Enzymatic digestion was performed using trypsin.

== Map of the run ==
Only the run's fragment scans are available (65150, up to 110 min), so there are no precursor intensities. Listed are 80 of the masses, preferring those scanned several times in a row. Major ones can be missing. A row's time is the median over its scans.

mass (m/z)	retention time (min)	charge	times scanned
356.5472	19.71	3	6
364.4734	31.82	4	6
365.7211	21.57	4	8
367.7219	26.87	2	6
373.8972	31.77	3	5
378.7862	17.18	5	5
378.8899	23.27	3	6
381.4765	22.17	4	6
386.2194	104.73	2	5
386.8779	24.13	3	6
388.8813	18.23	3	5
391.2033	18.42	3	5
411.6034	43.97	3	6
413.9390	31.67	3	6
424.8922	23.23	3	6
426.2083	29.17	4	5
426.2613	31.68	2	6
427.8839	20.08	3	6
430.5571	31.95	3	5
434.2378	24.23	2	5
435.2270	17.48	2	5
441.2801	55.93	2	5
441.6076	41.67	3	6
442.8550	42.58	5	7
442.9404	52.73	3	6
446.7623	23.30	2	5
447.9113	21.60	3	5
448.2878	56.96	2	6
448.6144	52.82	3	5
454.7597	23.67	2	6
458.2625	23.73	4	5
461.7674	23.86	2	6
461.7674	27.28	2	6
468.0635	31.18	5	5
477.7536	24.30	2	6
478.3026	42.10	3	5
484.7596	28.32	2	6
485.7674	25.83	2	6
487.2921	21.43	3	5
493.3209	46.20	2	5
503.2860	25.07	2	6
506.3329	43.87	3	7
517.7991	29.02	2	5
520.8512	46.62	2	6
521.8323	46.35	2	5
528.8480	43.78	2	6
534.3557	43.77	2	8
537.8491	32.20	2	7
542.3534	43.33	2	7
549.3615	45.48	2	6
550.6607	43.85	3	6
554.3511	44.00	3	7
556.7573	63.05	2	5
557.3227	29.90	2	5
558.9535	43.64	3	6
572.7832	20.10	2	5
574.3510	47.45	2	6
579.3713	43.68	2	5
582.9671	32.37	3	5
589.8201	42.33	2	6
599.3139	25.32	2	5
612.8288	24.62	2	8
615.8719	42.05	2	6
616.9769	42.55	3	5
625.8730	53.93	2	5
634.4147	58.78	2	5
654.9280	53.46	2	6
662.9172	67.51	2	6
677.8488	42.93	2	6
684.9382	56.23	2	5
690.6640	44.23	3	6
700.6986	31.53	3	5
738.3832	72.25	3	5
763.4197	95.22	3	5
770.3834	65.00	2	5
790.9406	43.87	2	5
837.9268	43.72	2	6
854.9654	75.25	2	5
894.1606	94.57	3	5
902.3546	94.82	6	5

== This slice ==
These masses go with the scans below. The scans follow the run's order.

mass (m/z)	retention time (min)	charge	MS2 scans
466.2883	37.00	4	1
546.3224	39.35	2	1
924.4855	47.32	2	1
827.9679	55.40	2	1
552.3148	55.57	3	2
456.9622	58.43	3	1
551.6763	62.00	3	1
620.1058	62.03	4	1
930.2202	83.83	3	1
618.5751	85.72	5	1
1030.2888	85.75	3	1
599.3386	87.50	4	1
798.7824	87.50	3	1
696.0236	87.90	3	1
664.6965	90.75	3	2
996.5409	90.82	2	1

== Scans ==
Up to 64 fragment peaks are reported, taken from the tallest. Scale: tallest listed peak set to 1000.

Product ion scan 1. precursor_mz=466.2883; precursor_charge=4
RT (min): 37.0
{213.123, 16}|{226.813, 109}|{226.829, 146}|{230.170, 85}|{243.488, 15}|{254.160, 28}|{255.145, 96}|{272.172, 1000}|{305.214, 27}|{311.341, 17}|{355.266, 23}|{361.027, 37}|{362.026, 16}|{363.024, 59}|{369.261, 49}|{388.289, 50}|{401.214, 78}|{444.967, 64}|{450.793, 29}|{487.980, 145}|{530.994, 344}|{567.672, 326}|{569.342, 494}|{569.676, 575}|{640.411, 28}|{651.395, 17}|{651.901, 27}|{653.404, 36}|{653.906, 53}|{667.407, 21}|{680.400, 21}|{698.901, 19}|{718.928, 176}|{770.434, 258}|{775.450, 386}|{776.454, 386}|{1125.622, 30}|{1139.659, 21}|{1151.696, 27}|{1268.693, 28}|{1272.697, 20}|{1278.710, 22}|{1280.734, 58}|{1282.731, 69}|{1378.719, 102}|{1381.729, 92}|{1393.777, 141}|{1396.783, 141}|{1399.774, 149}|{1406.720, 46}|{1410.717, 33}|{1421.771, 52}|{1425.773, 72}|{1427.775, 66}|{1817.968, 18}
Proposed sequence: [TMTpro]-K[TMTpro]YK[TMTpro]EEPR
Assignment confidence: likely
Fragment ions: [(272.172, "y2"), (530.994, "b5+++"), (487.980, "b4+++"), (255.145, "y2-NH3"), (401.214, "y3"), (444.967, "b3+++"), (369.261, "b1++"), (1125.622, "y6"), (450.793, "b2++"), (254.160, "y2-H2O"), (305.214, "whole tag")]

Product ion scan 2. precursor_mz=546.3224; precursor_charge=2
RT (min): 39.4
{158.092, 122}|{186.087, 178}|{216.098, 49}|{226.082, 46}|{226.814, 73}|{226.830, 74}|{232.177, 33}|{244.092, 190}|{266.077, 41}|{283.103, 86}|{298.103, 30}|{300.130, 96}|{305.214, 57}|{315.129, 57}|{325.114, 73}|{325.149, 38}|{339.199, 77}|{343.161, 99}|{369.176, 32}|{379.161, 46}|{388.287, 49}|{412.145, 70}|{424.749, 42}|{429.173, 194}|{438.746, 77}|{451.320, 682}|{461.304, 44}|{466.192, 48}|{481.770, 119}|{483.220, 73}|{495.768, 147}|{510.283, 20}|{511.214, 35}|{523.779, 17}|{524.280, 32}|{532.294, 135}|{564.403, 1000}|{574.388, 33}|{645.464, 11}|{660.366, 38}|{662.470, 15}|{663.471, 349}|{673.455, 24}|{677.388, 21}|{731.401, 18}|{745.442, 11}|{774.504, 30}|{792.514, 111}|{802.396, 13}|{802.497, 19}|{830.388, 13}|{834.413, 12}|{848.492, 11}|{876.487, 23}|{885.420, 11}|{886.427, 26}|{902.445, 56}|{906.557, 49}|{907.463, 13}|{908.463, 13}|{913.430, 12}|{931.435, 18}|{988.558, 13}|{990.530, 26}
Proposed sequence: NANEVLK[TMTpro]
Assignment confidence: confident
Fragment ions: [(564.403, "y2"), (451.320, "y1"), (663.471, "y3"), (429.173, "b4"), (244.092, "internal-NE"), (186.087, "b2"), (158.092, "a2"), (792.514, "y4"), (343.161, "internal-NEV"), (300.130, "b3"), (283.103, "b3-NH3"), (412.145, "b4-NH3"), (315.129, "internal-ANE"), (305.214, "whole tag"), (216.098, "internal-NE-CO"), (906.557, "y5"), (226.082, "internal-NE-H2O"), (325.149, "internal-NEV-H2O"), (511.214, "b5-NH3"), (774.504, "y4-H2O"), (645.464, "y3-H2O")]

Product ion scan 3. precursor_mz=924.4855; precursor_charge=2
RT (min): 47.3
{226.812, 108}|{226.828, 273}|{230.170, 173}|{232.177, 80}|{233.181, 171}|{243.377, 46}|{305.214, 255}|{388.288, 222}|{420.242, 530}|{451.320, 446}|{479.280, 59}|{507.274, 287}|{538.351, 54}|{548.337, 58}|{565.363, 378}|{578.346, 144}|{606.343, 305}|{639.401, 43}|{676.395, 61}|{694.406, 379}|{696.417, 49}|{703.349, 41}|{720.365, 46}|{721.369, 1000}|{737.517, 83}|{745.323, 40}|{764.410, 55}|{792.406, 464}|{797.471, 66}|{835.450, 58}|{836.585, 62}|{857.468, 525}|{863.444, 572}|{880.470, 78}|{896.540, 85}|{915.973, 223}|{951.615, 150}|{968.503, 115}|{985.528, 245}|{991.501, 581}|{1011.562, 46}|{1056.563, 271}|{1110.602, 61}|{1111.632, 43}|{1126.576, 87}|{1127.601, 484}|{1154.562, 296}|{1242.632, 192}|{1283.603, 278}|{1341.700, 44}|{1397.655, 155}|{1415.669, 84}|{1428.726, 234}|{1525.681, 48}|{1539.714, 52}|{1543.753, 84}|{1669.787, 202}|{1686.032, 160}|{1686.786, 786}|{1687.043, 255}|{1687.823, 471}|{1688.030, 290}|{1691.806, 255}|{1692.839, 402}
Proposed sequence: [TMTpro]-DSVDAAQYENK[TMTpro]
Assignment confidence: confident
Fragment ions: [(721.369, "b4"), (991.501, "b7"), (863.444, "b6"), (420.242, "b1"), (857.468, "y4"), (1127.601, "y7"), (792.406, "b5"), (451.320, "y1"), (694.406, "y3"), (565.363, "y2"), (606.343, "b3"), (1154.562, "b8"), (507.274, "b2"), (1283.603, "b9"), (1056.563, "y6"), (305.214, "whole tag"), (985.528, "y5"), (1428.726, "y10"), (915.973, "p-NH3++"), (1242.632, "y8"), (1397.655, "b10"), (578.346, "a3"), (968.503, "y5-NH3"), (1126.576, "a8"), (676.395, "y3-H2O"), (479.280, "a2"), (548.337, "y2-NH3"), (835.450, "a6"), (764.410, "a5"), (1341.700, "y9")]
Looks chimeric with: [TMTpro]-K[TMTpro]VDVTGTSK[TMTpro] (2+, m/z 924.07): y2 538.351, y3 639.401, y4 696.417, y5 797.471, b2 836.585, y6 896.540, b3 951.615, y7 1011.562

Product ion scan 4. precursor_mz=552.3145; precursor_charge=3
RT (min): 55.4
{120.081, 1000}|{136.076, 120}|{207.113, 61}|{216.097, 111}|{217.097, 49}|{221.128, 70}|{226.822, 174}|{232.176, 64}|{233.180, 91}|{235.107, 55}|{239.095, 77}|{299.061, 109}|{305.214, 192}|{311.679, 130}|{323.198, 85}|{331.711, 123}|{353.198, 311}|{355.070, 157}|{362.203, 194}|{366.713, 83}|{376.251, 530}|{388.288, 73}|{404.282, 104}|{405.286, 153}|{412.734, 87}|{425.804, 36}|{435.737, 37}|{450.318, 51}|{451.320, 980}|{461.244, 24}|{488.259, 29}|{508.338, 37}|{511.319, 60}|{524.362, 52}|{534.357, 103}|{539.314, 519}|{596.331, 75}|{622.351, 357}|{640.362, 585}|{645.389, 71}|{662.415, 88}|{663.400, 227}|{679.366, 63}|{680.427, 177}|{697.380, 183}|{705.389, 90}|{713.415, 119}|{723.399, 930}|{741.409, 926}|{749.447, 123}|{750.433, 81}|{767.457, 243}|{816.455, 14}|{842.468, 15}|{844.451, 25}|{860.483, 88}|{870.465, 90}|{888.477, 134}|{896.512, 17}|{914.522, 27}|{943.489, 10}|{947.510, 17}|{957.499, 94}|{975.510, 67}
Proposed sequence: [TMTpro]-AYTTFSQTK[TMTpro]
Assignment confidence: confident
Fragment ions: [(120.081, "imm. F"), (451.320, "y1"), (723.399, "b4-H2O"), (741.409, "b4"), (640.362, "b3"), (376.251, "b1"), (539.314, "b2"), (622.351, "b3-H2O"), (767.457, "y4"), (663.400, "y3-NH3"), (305.214, "whole tag"), (680.427, "y3"), (888.477, "b5"), (749.447, "y4-H2O"), (331.711, "y3-H2O++"), (136.076, "imm. Y"), (713.415, "a4"), (216.097, "internal-SQ"), (534.357, "y2-H2O"), (957.499, "b6-H2O"), (870.465, "b5-H2O"), (860.483, "a5"), (662.415, "y3-H2O"), (750.433, "y4-NH3"), (975.510, "b6"), (207.113, "internal-FS-CO"), (511.319, "a2"), (235.107, "internal-FS"), (217.097, "internal-FS-H2O"), (914.522, "y5"), (947.510, "a6"), (896.512, "y5-H2O")]

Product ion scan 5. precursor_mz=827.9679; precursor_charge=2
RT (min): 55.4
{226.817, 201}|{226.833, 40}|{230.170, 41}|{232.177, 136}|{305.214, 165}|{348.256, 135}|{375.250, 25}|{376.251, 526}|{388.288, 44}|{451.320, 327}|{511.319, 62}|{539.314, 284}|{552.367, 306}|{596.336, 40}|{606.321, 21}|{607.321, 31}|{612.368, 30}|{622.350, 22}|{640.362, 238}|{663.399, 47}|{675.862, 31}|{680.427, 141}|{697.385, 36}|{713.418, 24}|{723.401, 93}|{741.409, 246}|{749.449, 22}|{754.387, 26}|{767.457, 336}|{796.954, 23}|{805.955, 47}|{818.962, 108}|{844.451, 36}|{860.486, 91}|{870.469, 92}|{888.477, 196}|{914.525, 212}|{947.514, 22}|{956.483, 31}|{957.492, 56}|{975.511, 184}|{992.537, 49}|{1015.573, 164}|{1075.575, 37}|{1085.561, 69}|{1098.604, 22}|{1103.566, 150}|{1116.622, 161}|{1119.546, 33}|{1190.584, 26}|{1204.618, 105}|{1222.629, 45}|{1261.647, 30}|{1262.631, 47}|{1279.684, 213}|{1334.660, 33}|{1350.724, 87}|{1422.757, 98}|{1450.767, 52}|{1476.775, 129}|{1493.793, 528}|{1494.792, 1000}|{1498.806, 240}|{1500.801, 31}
The same neutral mass as scan 4, in a different charge state and at about the same time. Recurring here: scan 4's b3, b4, b5, b6, y1, y3, y4 and y5.
Proposed sequence: [TMTpro]-AYTTFSQTK[TMTpro]
Assignment confidence: confident
Fragment ions: [(376.251, "b1"), (767.457, "y4"), (451.320, "y1"), (552.367, "y2"), (539.314, "b2"), (741.409, "b4"), (640.362, "b3"), (1279.684, "y8"), (914.525, "y5"), (888.477, "b5"), (975.511, "b6"), (305.214, "whole tag"), (1015.573, "y6"), (1116.622, "y7"), (1103.566, "b7"), (680.427, "y3"), (348.256, "a1"), (818.962, "p-H2O++"), (1204.618, "b8"), (723.401, "b4-H2O"), (870.469, "b5-H2O"), (860.486, "a5"), (1085.561, "b7-H2O"), (511.319, "a2"), (957.492, "b6-H2O"), (663.399, "y3-NH3"), (1075.575, "a7"), (612.368, "a3"), (713.418, "a4"), (947.514, "a6"), (1098.604, "y7-H2O"), (622.350, "b3-H2O"), (749.449, "y4-H2O")]

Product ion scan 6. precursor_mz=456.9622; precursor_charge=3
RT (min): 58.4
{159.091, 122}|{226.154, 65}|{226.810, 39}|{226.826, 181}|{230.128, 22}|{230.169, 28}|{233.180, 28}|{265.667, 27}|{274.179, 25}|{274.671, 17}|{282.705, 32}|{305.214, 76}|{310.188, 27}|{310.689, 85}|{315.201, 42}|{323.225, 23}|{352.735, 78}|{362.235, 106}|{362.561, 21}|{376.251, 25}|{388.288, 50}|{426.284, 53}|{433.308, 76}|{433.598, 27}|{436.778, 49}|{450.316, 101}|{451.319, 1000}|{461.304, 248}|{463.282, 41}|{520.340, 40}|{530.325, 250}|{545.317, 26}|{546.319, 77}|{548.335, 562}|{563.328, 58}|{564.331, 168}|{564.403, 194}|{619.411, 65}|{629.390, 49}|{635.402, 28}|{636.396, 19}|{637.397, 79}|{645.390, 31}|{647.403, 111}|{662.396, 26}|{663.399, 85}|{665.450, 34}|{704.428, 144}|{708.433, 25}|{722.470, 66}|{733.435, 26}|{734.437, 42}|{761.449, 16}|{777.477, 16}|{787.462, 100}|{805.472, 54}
Proposed sequence: [TMTpro]-GVSVGTLK[TMTpro]
Assignment confidence: confident
Fragment ions: [(451.319, "y1"), (548.335, "b3"), (530.325, "b3-H2O"), (461.304, "b2"), (564.403, "y2"), (704.428, "b5"), (647.403, "b4"), (362.235, "b1"), (787.462, "b6-H2O"), (352.735, "y4-H2O++"), (305.214, "whole tag"), (433.308, "a2"), (722.470, "y4"), (619.411, "a4"), (805.472, "b6"), (629.390, "b4-H2O"), (520.340, "a3"), (665.450, "y3"), (282.705, "y2++"), (777.477, "a6")]
Looks chimeric with: [TMTpro]-ASTVAWK[TMTpro] (3+, m/z 457.61): b2 463.282, b3 564.331, y2 637.397, b4 663.399, y3 708.433, b5 734.437

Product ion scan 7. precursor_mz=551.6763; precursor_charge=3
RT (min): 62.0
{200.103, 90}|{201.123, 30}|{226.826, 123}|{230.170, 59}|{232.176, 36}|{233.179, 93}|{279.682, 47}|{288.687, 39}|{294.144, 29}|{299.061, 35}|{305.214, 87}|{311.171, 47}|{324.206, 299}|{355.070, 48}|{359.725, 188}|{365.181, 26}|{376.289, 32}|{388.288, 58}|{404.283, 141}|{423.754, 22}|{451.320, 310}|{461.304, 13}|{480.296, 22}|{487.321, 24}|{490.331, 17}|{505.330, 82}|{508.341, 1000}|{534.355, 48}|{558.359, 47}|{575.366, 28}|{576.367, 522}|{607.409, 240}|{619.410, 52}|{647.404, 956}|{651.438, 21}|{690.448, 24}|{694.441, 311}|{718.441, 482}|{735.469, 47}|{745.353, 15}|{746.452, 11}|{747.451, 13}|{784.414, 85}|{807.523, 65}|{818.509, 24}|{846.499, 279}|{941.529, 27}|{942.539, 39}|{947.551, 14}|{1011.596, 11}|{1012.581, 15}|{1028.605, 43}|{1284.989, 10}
Proposed sequence: [TMTpro]-VTAAAQLSVGK[TMTpro]
Assignment confidence: confident
Fragment ions: [(508.341, "y2"), (647.404, "b4"), (576.367, "b3"), (718.441, "b5"), (694.441, "y4"), (451.320, "y1"), (846.499, "b6"), (607.409, "y3"), (404.283, "b1"), (200.103, "internal-AQ"), (305.214, "whole tag"), (505.330, "b2"), (807.523, "y5"), (619.410, "a4"), (558.359, "b3-H2O"), (1028.605, "b8-H2O"), (376.289, "a1"), (201.123, "internal-LS"), (487.321, "b2-H2O"), (690.448, "a5"), (818.509, "a6"), (490.331, "y2-H2O")]

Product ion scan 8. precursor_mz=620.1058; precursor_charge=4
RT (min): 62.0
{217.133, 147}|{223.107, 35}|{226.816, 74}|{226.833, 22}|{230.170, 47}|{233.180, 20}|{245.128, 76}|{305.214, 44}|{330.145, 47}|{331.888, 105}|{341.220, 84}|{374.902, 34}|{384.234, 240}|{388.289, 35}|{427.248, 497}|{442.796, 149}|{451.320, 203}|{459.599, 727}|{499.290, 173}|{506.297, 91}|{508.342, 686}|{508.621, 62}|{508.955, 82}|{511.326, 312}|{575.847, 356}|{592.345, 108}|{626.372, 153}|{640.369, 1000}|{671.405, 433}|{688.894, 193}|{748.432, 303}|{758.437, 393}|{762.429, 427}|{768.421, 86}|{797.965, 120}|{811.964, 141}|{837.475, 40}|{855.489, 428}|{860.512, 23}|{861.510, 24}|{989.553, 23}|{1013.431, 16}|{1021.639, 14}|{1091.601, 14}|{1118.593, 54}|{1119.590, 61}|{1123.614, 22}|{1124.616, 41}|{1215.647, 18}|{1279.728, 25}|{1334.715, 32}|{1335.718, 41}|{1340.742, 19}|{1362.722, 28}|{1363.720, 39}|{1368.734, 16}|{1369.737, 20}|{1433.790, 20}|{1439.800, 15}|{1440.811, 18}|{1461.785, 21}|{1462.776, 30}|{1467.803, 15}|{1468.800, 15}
Proposed sequence: [TMTpro]-K[TMTpro]FHEEPFVPSYGK[TMTpro]
Assignment confidence: confident
Fragment ions: [(640.369, "b5++"), (459.599, "b6+++"), (508.342, "y2"), (427.248, "b5+++"), (671.405, "y3"), (855.489, "y5"), (762.429, "b7++"), (758.437, "y4"), (575.847, "b4++"), (511.326, "b3++"), (384.234, "b4+++"), (451.320, "y1"), (688.894, "b6++"), (442.796, "b2++"), (217.133, "internal-PF-CO"), (811.964, "b8++"), (341.220, "b3+++"), (508.955, "b7+++ isotope"), (245.128, "internal-PF"), (508.621, "b7+++"), (305.214, "whole tag"), (837.475, "y5-H2O"), (1279.728, "b5"), (1021.639, "b3")]

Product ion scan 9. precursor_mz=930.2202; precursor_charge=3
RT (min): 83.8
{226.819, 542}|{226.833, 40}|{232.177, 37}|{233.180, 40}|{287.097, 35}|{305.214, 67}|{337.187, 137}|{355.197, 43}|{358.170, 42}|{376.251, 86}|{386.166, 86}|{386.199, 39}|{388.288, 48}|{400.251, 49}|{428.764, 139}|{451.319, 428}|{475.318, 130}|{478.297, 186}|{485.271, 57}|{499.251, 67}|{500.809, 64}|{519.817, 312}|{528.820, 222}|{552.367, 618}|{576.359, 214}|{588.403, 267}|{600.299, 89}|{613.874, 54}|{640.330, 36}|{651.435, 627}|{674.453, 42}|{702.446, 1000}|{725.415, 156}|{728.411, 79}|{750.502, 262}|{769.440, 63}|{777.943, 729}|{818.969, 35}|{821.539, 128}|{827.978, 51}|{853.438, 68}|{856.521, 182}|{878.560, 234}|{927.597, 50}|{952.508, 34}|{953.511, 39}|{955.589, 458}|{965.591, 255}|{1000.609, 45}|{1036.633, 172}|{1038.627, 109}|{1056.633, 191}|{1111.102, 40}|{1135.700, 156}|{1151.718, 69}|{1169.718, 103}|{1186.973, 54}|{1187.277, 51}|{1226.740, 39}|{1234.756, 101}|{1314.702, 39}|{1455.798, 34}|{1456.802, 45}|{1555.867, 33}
Proposed sequence: [TMTpro]-AVINPGVTIGDNVVVASGAVVTK[TMTpro]
Assignment confidence: confident
Fragment ions: [(702.446, "b4"), (651.435, "y3"), (552.367, "y2"), (955.589, "b7"), (451.319, "y1"), (588.403, "b3"), (750.502, "y4"), (965.591, "y7"), (878.560, "y6"), (1056.633, "b8"), (856.521, "b6"), (1036.633, "y8"), (1135.700, "y9"), (475.318, "b2"), (821.539, "y5"), (1038.627, "b8-H2O"), (1169.718, "b9"), (1234.756, "y10"), (386.166, "internal-GDNV"), (376.251, "b1"), (1151.718, "b9-H2O"), (305.214, "whole tag"), (927.597, "a7"), (1456.802, "b12 isotope"), (355.197, "internal-PGVT"), (674.453, "a4"), (1226.740, "b10"), (287.097, "internal-GDN"), (1455.798, "b12")]

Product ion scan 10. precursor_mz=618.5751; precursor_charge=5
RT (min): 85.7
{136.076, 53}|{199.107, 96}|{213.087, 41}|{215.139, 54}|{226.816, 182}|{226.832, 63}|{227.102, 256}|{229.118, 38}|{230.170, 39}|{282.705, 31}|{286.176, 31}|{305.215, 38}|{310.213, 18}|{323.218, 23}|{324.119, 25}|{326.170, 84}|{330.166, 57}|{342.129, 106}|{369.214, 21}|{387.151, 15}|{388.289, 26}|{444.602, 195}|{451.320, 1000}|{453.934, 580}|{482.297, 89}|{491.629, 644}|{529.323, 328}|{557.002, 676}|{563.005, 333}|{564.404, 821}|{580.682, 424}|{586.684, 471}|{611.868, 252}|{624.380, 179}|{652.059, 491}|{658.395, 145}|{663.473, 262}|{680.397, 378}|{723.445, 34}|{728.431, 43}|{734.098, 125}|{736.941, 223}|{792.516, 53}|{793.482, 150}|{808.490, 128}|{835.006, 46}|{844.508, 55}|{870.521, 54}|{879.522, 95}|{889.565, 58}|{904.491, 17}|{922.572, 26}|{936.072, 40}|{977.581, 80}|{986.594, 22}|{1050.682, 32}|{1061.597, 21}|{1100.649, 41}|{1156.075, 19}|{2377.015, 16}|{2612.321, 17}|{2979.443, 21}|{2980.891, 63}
Proposed sequence: [TMTpro]-VK[TMTpro]VN[Deamidated]GDHLITALTIDPEVLK[TMTpro]
Assignment confidence: probable
Fragment ions: [(451.320, "y1"), (564.404, "y2"), (491.629, "b8+++"), (453.934, "b7+++"), (586.684, "b11+++"), (680.397, "b7++"), (563.005, "b10+++"), (529.323, "b9+++"), (663.473, "y3"), (227.102, "internal-PE"), (611.868, "b6++"), (736.941, "b8++"), (624.380, "b12+++"), (793.482, "b9++"), (734.098, "b15+++"), (342.129, "internal-DPE"), (199.107, "internal-PE-CO"), (879.522, "b11++"), (326.170, "internal-IDP"), (977.581, "b13-H2O++"), (889.565, "y5"), (330.166, "internal-TID"), (870.521, "b11-H2O++"), (215.139, "internal-IT"), (792.516, "y4"), (835.006, "b10-H2O++"), (728.431, "b8-NH3++"), (1100.649, "b15++"), (213.087, "internal-DP"), (936.072, "b12++"), (305.215, "whole tag"), (229.118, "internal-ID"), (1050.682, "b4"), (286.176, "internal-ITA"), (282.705, "y2++"), (324.119, "internal-DPE-H2O"), (986.594, "b13++"), (387.151, "internal-VN[Deamidated]GD")]

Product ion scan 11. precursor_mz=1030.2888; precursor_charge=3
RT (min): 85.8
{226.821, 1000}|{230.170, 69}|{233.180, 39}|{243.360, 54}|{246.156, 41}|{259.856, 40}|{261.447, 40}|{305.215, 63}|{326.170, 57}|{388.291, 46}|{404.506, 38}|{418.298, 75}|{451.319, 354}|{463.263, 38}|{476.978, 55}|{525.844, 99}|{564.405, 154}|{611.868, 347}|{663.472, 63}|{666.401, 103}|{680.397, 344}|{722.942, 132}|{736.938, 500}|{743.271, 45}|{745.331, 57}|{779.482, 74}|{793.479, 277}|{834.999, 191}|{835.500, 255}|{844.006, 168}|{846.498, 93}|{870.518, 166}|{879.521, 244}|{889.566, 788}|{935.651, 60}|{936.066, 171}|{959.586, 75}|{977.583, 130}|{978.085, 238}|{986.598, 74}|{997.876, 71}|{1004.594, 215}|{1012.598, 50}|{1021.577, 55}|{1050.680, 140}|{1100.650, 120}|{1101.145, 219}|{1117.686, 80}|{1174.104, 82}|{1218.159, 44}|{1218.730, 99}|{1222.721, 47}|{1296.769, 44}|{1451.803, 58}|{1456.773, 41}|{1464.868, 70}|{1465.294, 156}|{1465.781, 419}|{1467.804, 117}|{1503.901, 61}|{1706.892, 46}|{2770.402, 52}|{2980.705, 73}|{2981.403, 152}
Same neutral mass as scan 10, in a different charge state and at about the same time. Shared peaks include scan 10's b11++, b12++, b13++, b15++, y1, y2, y3 and y5.
Proposed sequence: [TMTpro]-VK[TMTpro]VN[Deamidated]GDHLITALTIDPEVLK[TMTpro]
Assignment confidence: confident
Fragment ions: [(889.566, "y5"), (736.938, "b8++"), (451.319, "y1"), (611.868, "b6++"), (680.397, "b7++"), (793.479, "b9++"), (835.500, "b10-NH3++"), (879.521, "b11++"), (978.085, "b13-NH3++"), (1101.145, "b15++ isotope"), (1004.594, "y6"), (834.999, "b10-H2O++"), (936.066, "b12++"), (844.006, "b10++"), (870.518, "b11-H2O++"), (564.405, "y2"), (1050.680, "b4"), (977.583, "b13-H2O++"), (1100.650, "b15++"), (666.401, "y9++"), (1218.730, "y8"), (525.844, "b4++"), (1117.686, "y7"), (986.598, "b13++"), (663.472, "y3"), (305.215, "whole tag"), (1503.901, "y11"), (935.651, "b3"), (326.170, "internal-IDP"), (1222.721, "b6")]

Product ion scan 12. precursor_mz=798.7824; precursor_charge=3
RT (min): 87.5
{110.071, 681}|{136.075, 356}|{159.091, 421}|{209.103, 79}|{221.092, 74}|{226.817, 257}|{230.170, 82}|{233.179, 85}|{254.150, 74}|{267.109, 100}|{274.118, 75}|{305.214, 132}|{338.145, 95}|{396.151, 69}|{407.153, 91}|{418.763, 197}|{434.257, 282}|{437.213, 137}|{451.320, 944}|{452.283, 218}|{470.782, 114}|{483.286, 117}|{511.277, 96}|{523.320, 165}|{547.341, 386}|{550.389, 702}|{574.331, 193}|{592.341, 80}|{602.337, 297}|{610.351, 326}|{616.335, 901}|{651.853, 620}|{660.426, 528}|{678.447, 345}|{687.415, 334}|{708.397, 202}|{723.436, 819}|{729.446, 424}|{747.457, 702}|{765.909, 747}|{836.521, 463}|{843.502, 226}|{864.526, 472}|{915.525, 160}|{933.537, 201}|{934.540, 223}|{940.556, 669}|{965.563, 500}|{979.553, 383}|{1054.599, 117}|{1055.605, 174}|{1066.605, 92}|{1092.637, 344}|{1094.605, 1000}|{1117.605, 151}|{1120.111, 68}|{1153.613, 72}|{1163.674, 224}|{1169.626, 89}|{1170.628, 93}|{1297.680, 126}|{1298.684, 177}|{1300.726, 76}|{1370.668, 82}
Proposed sequence: [TMTpro]-FASLIEEHALDWQVK[TMTpro]
Assignment confidence: confident
Fragment ions: [(1094.605, "b7"), (451.320, "y1"), (616.335, "b8++"), (723.436, "b4"), (765.909, "b11++"), (550.389, "y2"), (110.071, "imm. H"), (651.853, "b9++"), (965.563, "b6"), (864.526, "y4"), (836.521, "b5"), (159.091, "imm. W"), (979.553, "y5"), (678.447, "y3"), (1092.637, "y6"), (610.351, "b3"), (1163.674, "y7"), (452.283, "b1"), (708.397, "b10++"), (523.320, "b2"), (437.213, "internal-HALD"), (305.214, "whole tag"), (267.109, "internal-EH"), (338.145, "internal-EHA"), (1066.605, "a7"), (592.341, "b3-H2O"), (209.103, "internal-HA"), (1300.726, "y8"), (396.151, "internal-EEH")]
Looks chimeric with: [TMTpro]-EILSWYGADNPGVLTNLAR (3+, m/z 798.43): b2 547.341, y5 574.331, b3 660.426, y6 687.415, b4 747.457, y8 843.502, b5 933.537, y9 940.556, y10 1054.599, y11 1169.626, y13 1297.680

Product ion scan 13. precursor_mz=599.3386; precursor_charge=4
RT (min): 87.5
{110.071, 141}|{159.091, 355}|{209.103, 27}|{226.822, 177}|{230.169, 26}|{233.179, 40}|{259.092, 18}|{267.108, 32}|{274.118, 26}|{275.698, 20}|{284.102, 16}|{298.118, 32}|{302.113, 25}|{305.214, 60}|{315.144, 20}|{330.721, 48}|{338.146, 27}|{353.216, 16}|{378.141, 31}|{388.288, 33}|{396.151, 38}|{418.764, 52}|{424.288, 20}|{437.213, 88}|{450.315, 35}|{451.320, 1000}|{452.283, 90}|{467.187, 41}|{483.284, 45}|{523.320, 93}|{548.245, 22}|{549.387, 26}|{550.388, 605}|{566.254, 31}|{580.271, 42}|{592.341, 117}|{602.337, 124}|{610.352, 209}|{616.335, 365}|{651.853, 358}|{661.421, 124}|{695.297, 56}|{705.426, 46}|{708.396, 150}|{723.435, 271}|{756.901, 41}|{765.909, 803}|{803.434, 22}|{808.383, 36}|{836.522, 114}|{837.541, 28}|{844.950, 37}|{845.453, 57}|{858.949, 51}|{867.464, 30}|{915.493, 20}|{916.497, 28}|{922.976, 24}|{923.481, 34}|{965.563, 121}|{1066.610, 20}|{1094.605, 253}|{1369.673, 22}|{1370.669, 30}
Same neutral mass as scan 12, at another charge and at about the same time. The peaks in common include scan 12's b6, b7, b8++, b9++, b10++, b11++, y1 and y2.
Proposed sequence: [TMTpro]-FASLIEEHALDWQVK[TMTpro]
Assignment confidence: confident
Fragment ions: [(451.320, "y1"), (765.909, "b11++"), (550.388, "y2"), (616.335, "b8++"), (651.853, "b9++"), (159.091, "imm. W"), (723.435, "b4"), (1094.605, "b7"), (610.352, "b3"), (708.396, "b10++"), (110.071, "imm. H"), (661.421, "y3-NH3"), (965.563, "b6"), (592.341, "b3-H2O"), (836.522, "b5"), (523.320, "b2"), (452.283, "b1"), (437.213, "internal-HALD"), (305.214, "whole tag"), (858.949, "b12++"), (705.426, "b4-H2O"), (756.901, "b11-H2O++"), (467.187, "internal-EEHA"), (396.151, "internal-EEH"), (923.481, "b13++ isotope"), (267.108, "internal-EH"), (378.141, "internal-EEH-H2O"), (338.146, "internal-EHA"), (209.103, "internal-HA"), (274.118, "internal-DW-CO"), (302.113, "internal-DW"), (922.976, "b13++"), (1066.610, "a7"), (315.144, "internal-WQ"), (424.288, "a1"), (275.698, "y2++"), (259.092, "internal-EE")]

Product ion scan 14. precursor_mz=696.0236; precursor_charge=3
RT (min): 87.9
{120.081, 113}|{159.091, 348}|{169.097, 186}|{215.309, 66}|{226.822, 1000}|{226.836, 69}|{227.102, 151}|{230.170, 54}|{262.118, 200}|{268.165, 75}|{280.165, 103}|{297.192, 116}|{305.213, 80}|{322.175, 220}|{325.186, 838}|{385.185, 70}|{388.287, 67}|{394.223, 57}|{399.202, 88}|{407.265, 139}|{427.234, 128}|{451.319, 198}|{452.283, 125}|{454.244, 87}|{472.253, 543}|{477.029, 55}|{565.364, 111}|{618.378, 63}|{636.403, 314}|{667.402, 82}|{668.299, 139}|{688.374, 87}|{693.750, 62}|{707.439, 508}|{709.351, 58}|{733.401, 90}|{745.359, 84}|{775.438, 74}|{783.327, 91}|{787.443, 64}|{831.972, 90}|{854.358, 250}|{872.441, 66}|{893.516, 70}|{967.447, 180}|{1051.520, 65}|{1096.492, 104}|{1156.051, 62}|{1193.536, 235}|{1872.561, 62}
Proposed sequence: [TMTpro]-FLAAWPEIADNYSER
Assignment confidence: confident
Fragment ions: [(707.439, "b4"), (159.091, "imm. W"), (636.403, "b3"), (854.358, "y7"), (1193.536, "y10"), (967.447, "y8"), (668.299, "y5"), (452.283, "b1"), (120.081, "imm. F"), (565.364, "b2"), (1096.492, "y9"), (783.327, "y6"), (305.213, "whole tag"), (893.516, "b5")]

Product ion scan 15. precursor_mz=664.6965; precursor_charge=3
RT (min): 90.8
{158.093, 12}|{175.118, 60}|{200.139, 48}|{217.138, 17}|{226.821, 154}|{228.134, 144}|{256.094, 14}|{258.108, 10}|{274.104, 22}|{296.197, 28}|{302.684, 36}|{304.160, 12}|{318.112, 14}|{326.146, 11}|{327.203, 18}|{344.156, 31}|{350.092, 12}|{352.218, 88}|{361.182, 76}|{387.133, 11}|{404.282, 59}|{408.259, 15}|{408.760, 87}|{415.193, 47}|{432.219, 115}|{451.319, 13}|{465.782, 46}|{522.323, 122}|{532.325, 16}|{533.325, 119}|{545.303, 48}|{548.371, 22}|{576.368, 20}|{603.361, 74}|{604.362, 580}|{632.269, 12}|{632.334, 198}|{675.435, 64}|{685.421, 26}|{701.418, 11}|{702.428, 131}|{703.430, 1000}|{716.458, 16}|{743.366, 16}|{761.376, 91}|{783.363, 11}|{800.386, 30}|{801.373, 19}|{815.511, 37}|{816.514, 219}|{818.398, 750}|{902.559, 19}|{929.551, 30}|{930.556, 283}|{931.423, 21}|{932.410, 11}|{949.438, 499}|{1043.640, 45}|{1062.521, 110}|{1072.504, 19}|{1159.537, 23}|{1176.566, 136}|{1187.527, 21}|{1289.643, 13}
Proposed sequence: [TMTpro]-VEAVINLMGESIAGER
Assignment confidence: confident
Fragment ions: [(703.430, "b4"), (818.398, "y8"), (604.362, "b3"), (949.438, "y9"), (930.556, "b6"), (816.514, "b5"), (632.334, "y6"), (228.134, "internal-IN"), (1176.566, "y11"), (533.325, "b2"), (432.219, "y4"), (1062.521, "y10"), (761.376, "y7"), (361.182, "y3"), (675.435, "a4"), (175.118, "y1"), (404.282, "b1"), (200.139, "internal-IN-CO"), (545.303, "y5"), (415.193, "y4-NH3"), (1043.640, "b7"), (344.156, "y3-NH3"), (800.386, "y8-H2O"), (685.421, "b4-H2O"), (1159.537, "y11-NH3"), (274.104, "internal-GES"), (931.423, "y9-H2O"), (576.368, "a3"), (801.373, "y8-NH3"), (902.559, "a6"), (327.203, "internal-VIN"), (743.366, "y7-H2O"), (256.094, "internal-GES-H2O"), (318.112, "internal-MGE"), (1289.643, "y12"), (158.093, "y1-NH3"), (304.160, "y2"), (932.410, "y9-NH3"), (258.108, "internal-AGE")]

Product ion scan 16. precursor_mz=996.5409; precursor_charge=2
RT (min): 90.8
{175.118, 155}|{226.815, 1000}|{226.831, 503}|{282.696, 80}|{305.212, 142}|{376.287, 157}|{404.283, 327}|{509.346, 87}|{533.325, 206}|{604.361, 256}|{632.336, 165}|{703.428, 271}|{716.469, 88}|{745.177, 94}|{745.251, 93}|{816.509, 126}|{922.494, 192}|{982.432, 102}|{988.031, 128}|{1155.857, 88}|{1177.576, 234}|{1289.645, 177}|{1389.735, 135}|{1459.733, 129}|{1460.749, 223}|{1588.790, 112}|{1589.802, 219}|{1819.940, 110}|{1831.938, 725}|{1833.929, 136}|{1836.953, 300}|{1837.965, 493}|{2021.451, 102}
Same neutral mass as scan 15, at another charge and at about the same time. The peaks in common include scan 15's b1, b2, b3, b4, b5, y1, y6 and y12.
Proposed sequence: [TMTpro]-VEAVINLMGESIAGER
Assignment confidence: probable
Fragment ions: [(404.283, "b1"), (703.428, "b4"), (604.361, "b3"), (1460.749, "y14 isotope"), (533.325, "b2"), (1289.645, "y12"), (632.336, "y6"), (376.287, "a1"), (175.118, "y1"), (305.212, "whole tag"), (1459.733, "y14"), (988.031, "p-NH3++"), (816.509, "b5"), (1588.790, "y15")]

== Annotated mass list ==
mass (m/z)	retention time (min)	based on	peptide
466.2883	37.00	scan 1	[TMTpro]-K[TMTpro]YK[TMTpro]EEPR (uncertain)
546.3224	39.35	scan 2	NANEVLK[TMTpro]
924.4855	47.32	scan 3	[TMTpro]-DSVDAAQYENK[TMTpro]
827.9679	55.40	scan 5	[TMTpro]-AYTTFSQTK[TMTpro]
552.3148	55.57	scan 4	[TMTpro]-AYTTFSQTK[TMTpro]
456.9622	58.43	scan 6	[TMTpro]-GVSVGTLK[TMTpro]
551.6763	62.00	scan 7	[TMTpro]-VTAAAQLSVGK[TMTpro]
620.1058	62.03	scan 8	[TMTpro]-K[TMTpro]FHEEPFVPSYGK[TMTpro]
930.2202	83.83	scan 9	[TMTpro]-AVINPGVTIGDNVVVASGAVVTK[TMTpro]
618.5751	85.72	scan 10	[TMTpro]-VK[TMTpro]VN[Deamidated]GDHLITALTIDPEVLK[TMTpro]
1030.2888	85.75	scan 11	[TMTpro]-VK[TMTpro]VN[Deamidated]GDHLITALTIDPEVLK[TMTpro]
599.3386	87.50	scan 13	[TMTpro]-FASLIEEHALDWQVK[TMTpro]
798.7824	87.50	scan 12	[TMTpro]-FASLIEEHALDWQVK[TMTpro]
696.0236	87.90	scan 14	[TMTpro]-FLAAWPEIADNYSER
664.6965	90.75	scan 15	[TMTpro]-VEAVINLMGESIAGER
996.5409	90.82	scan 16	[TMTpro]-VEAVINLMGESIAGER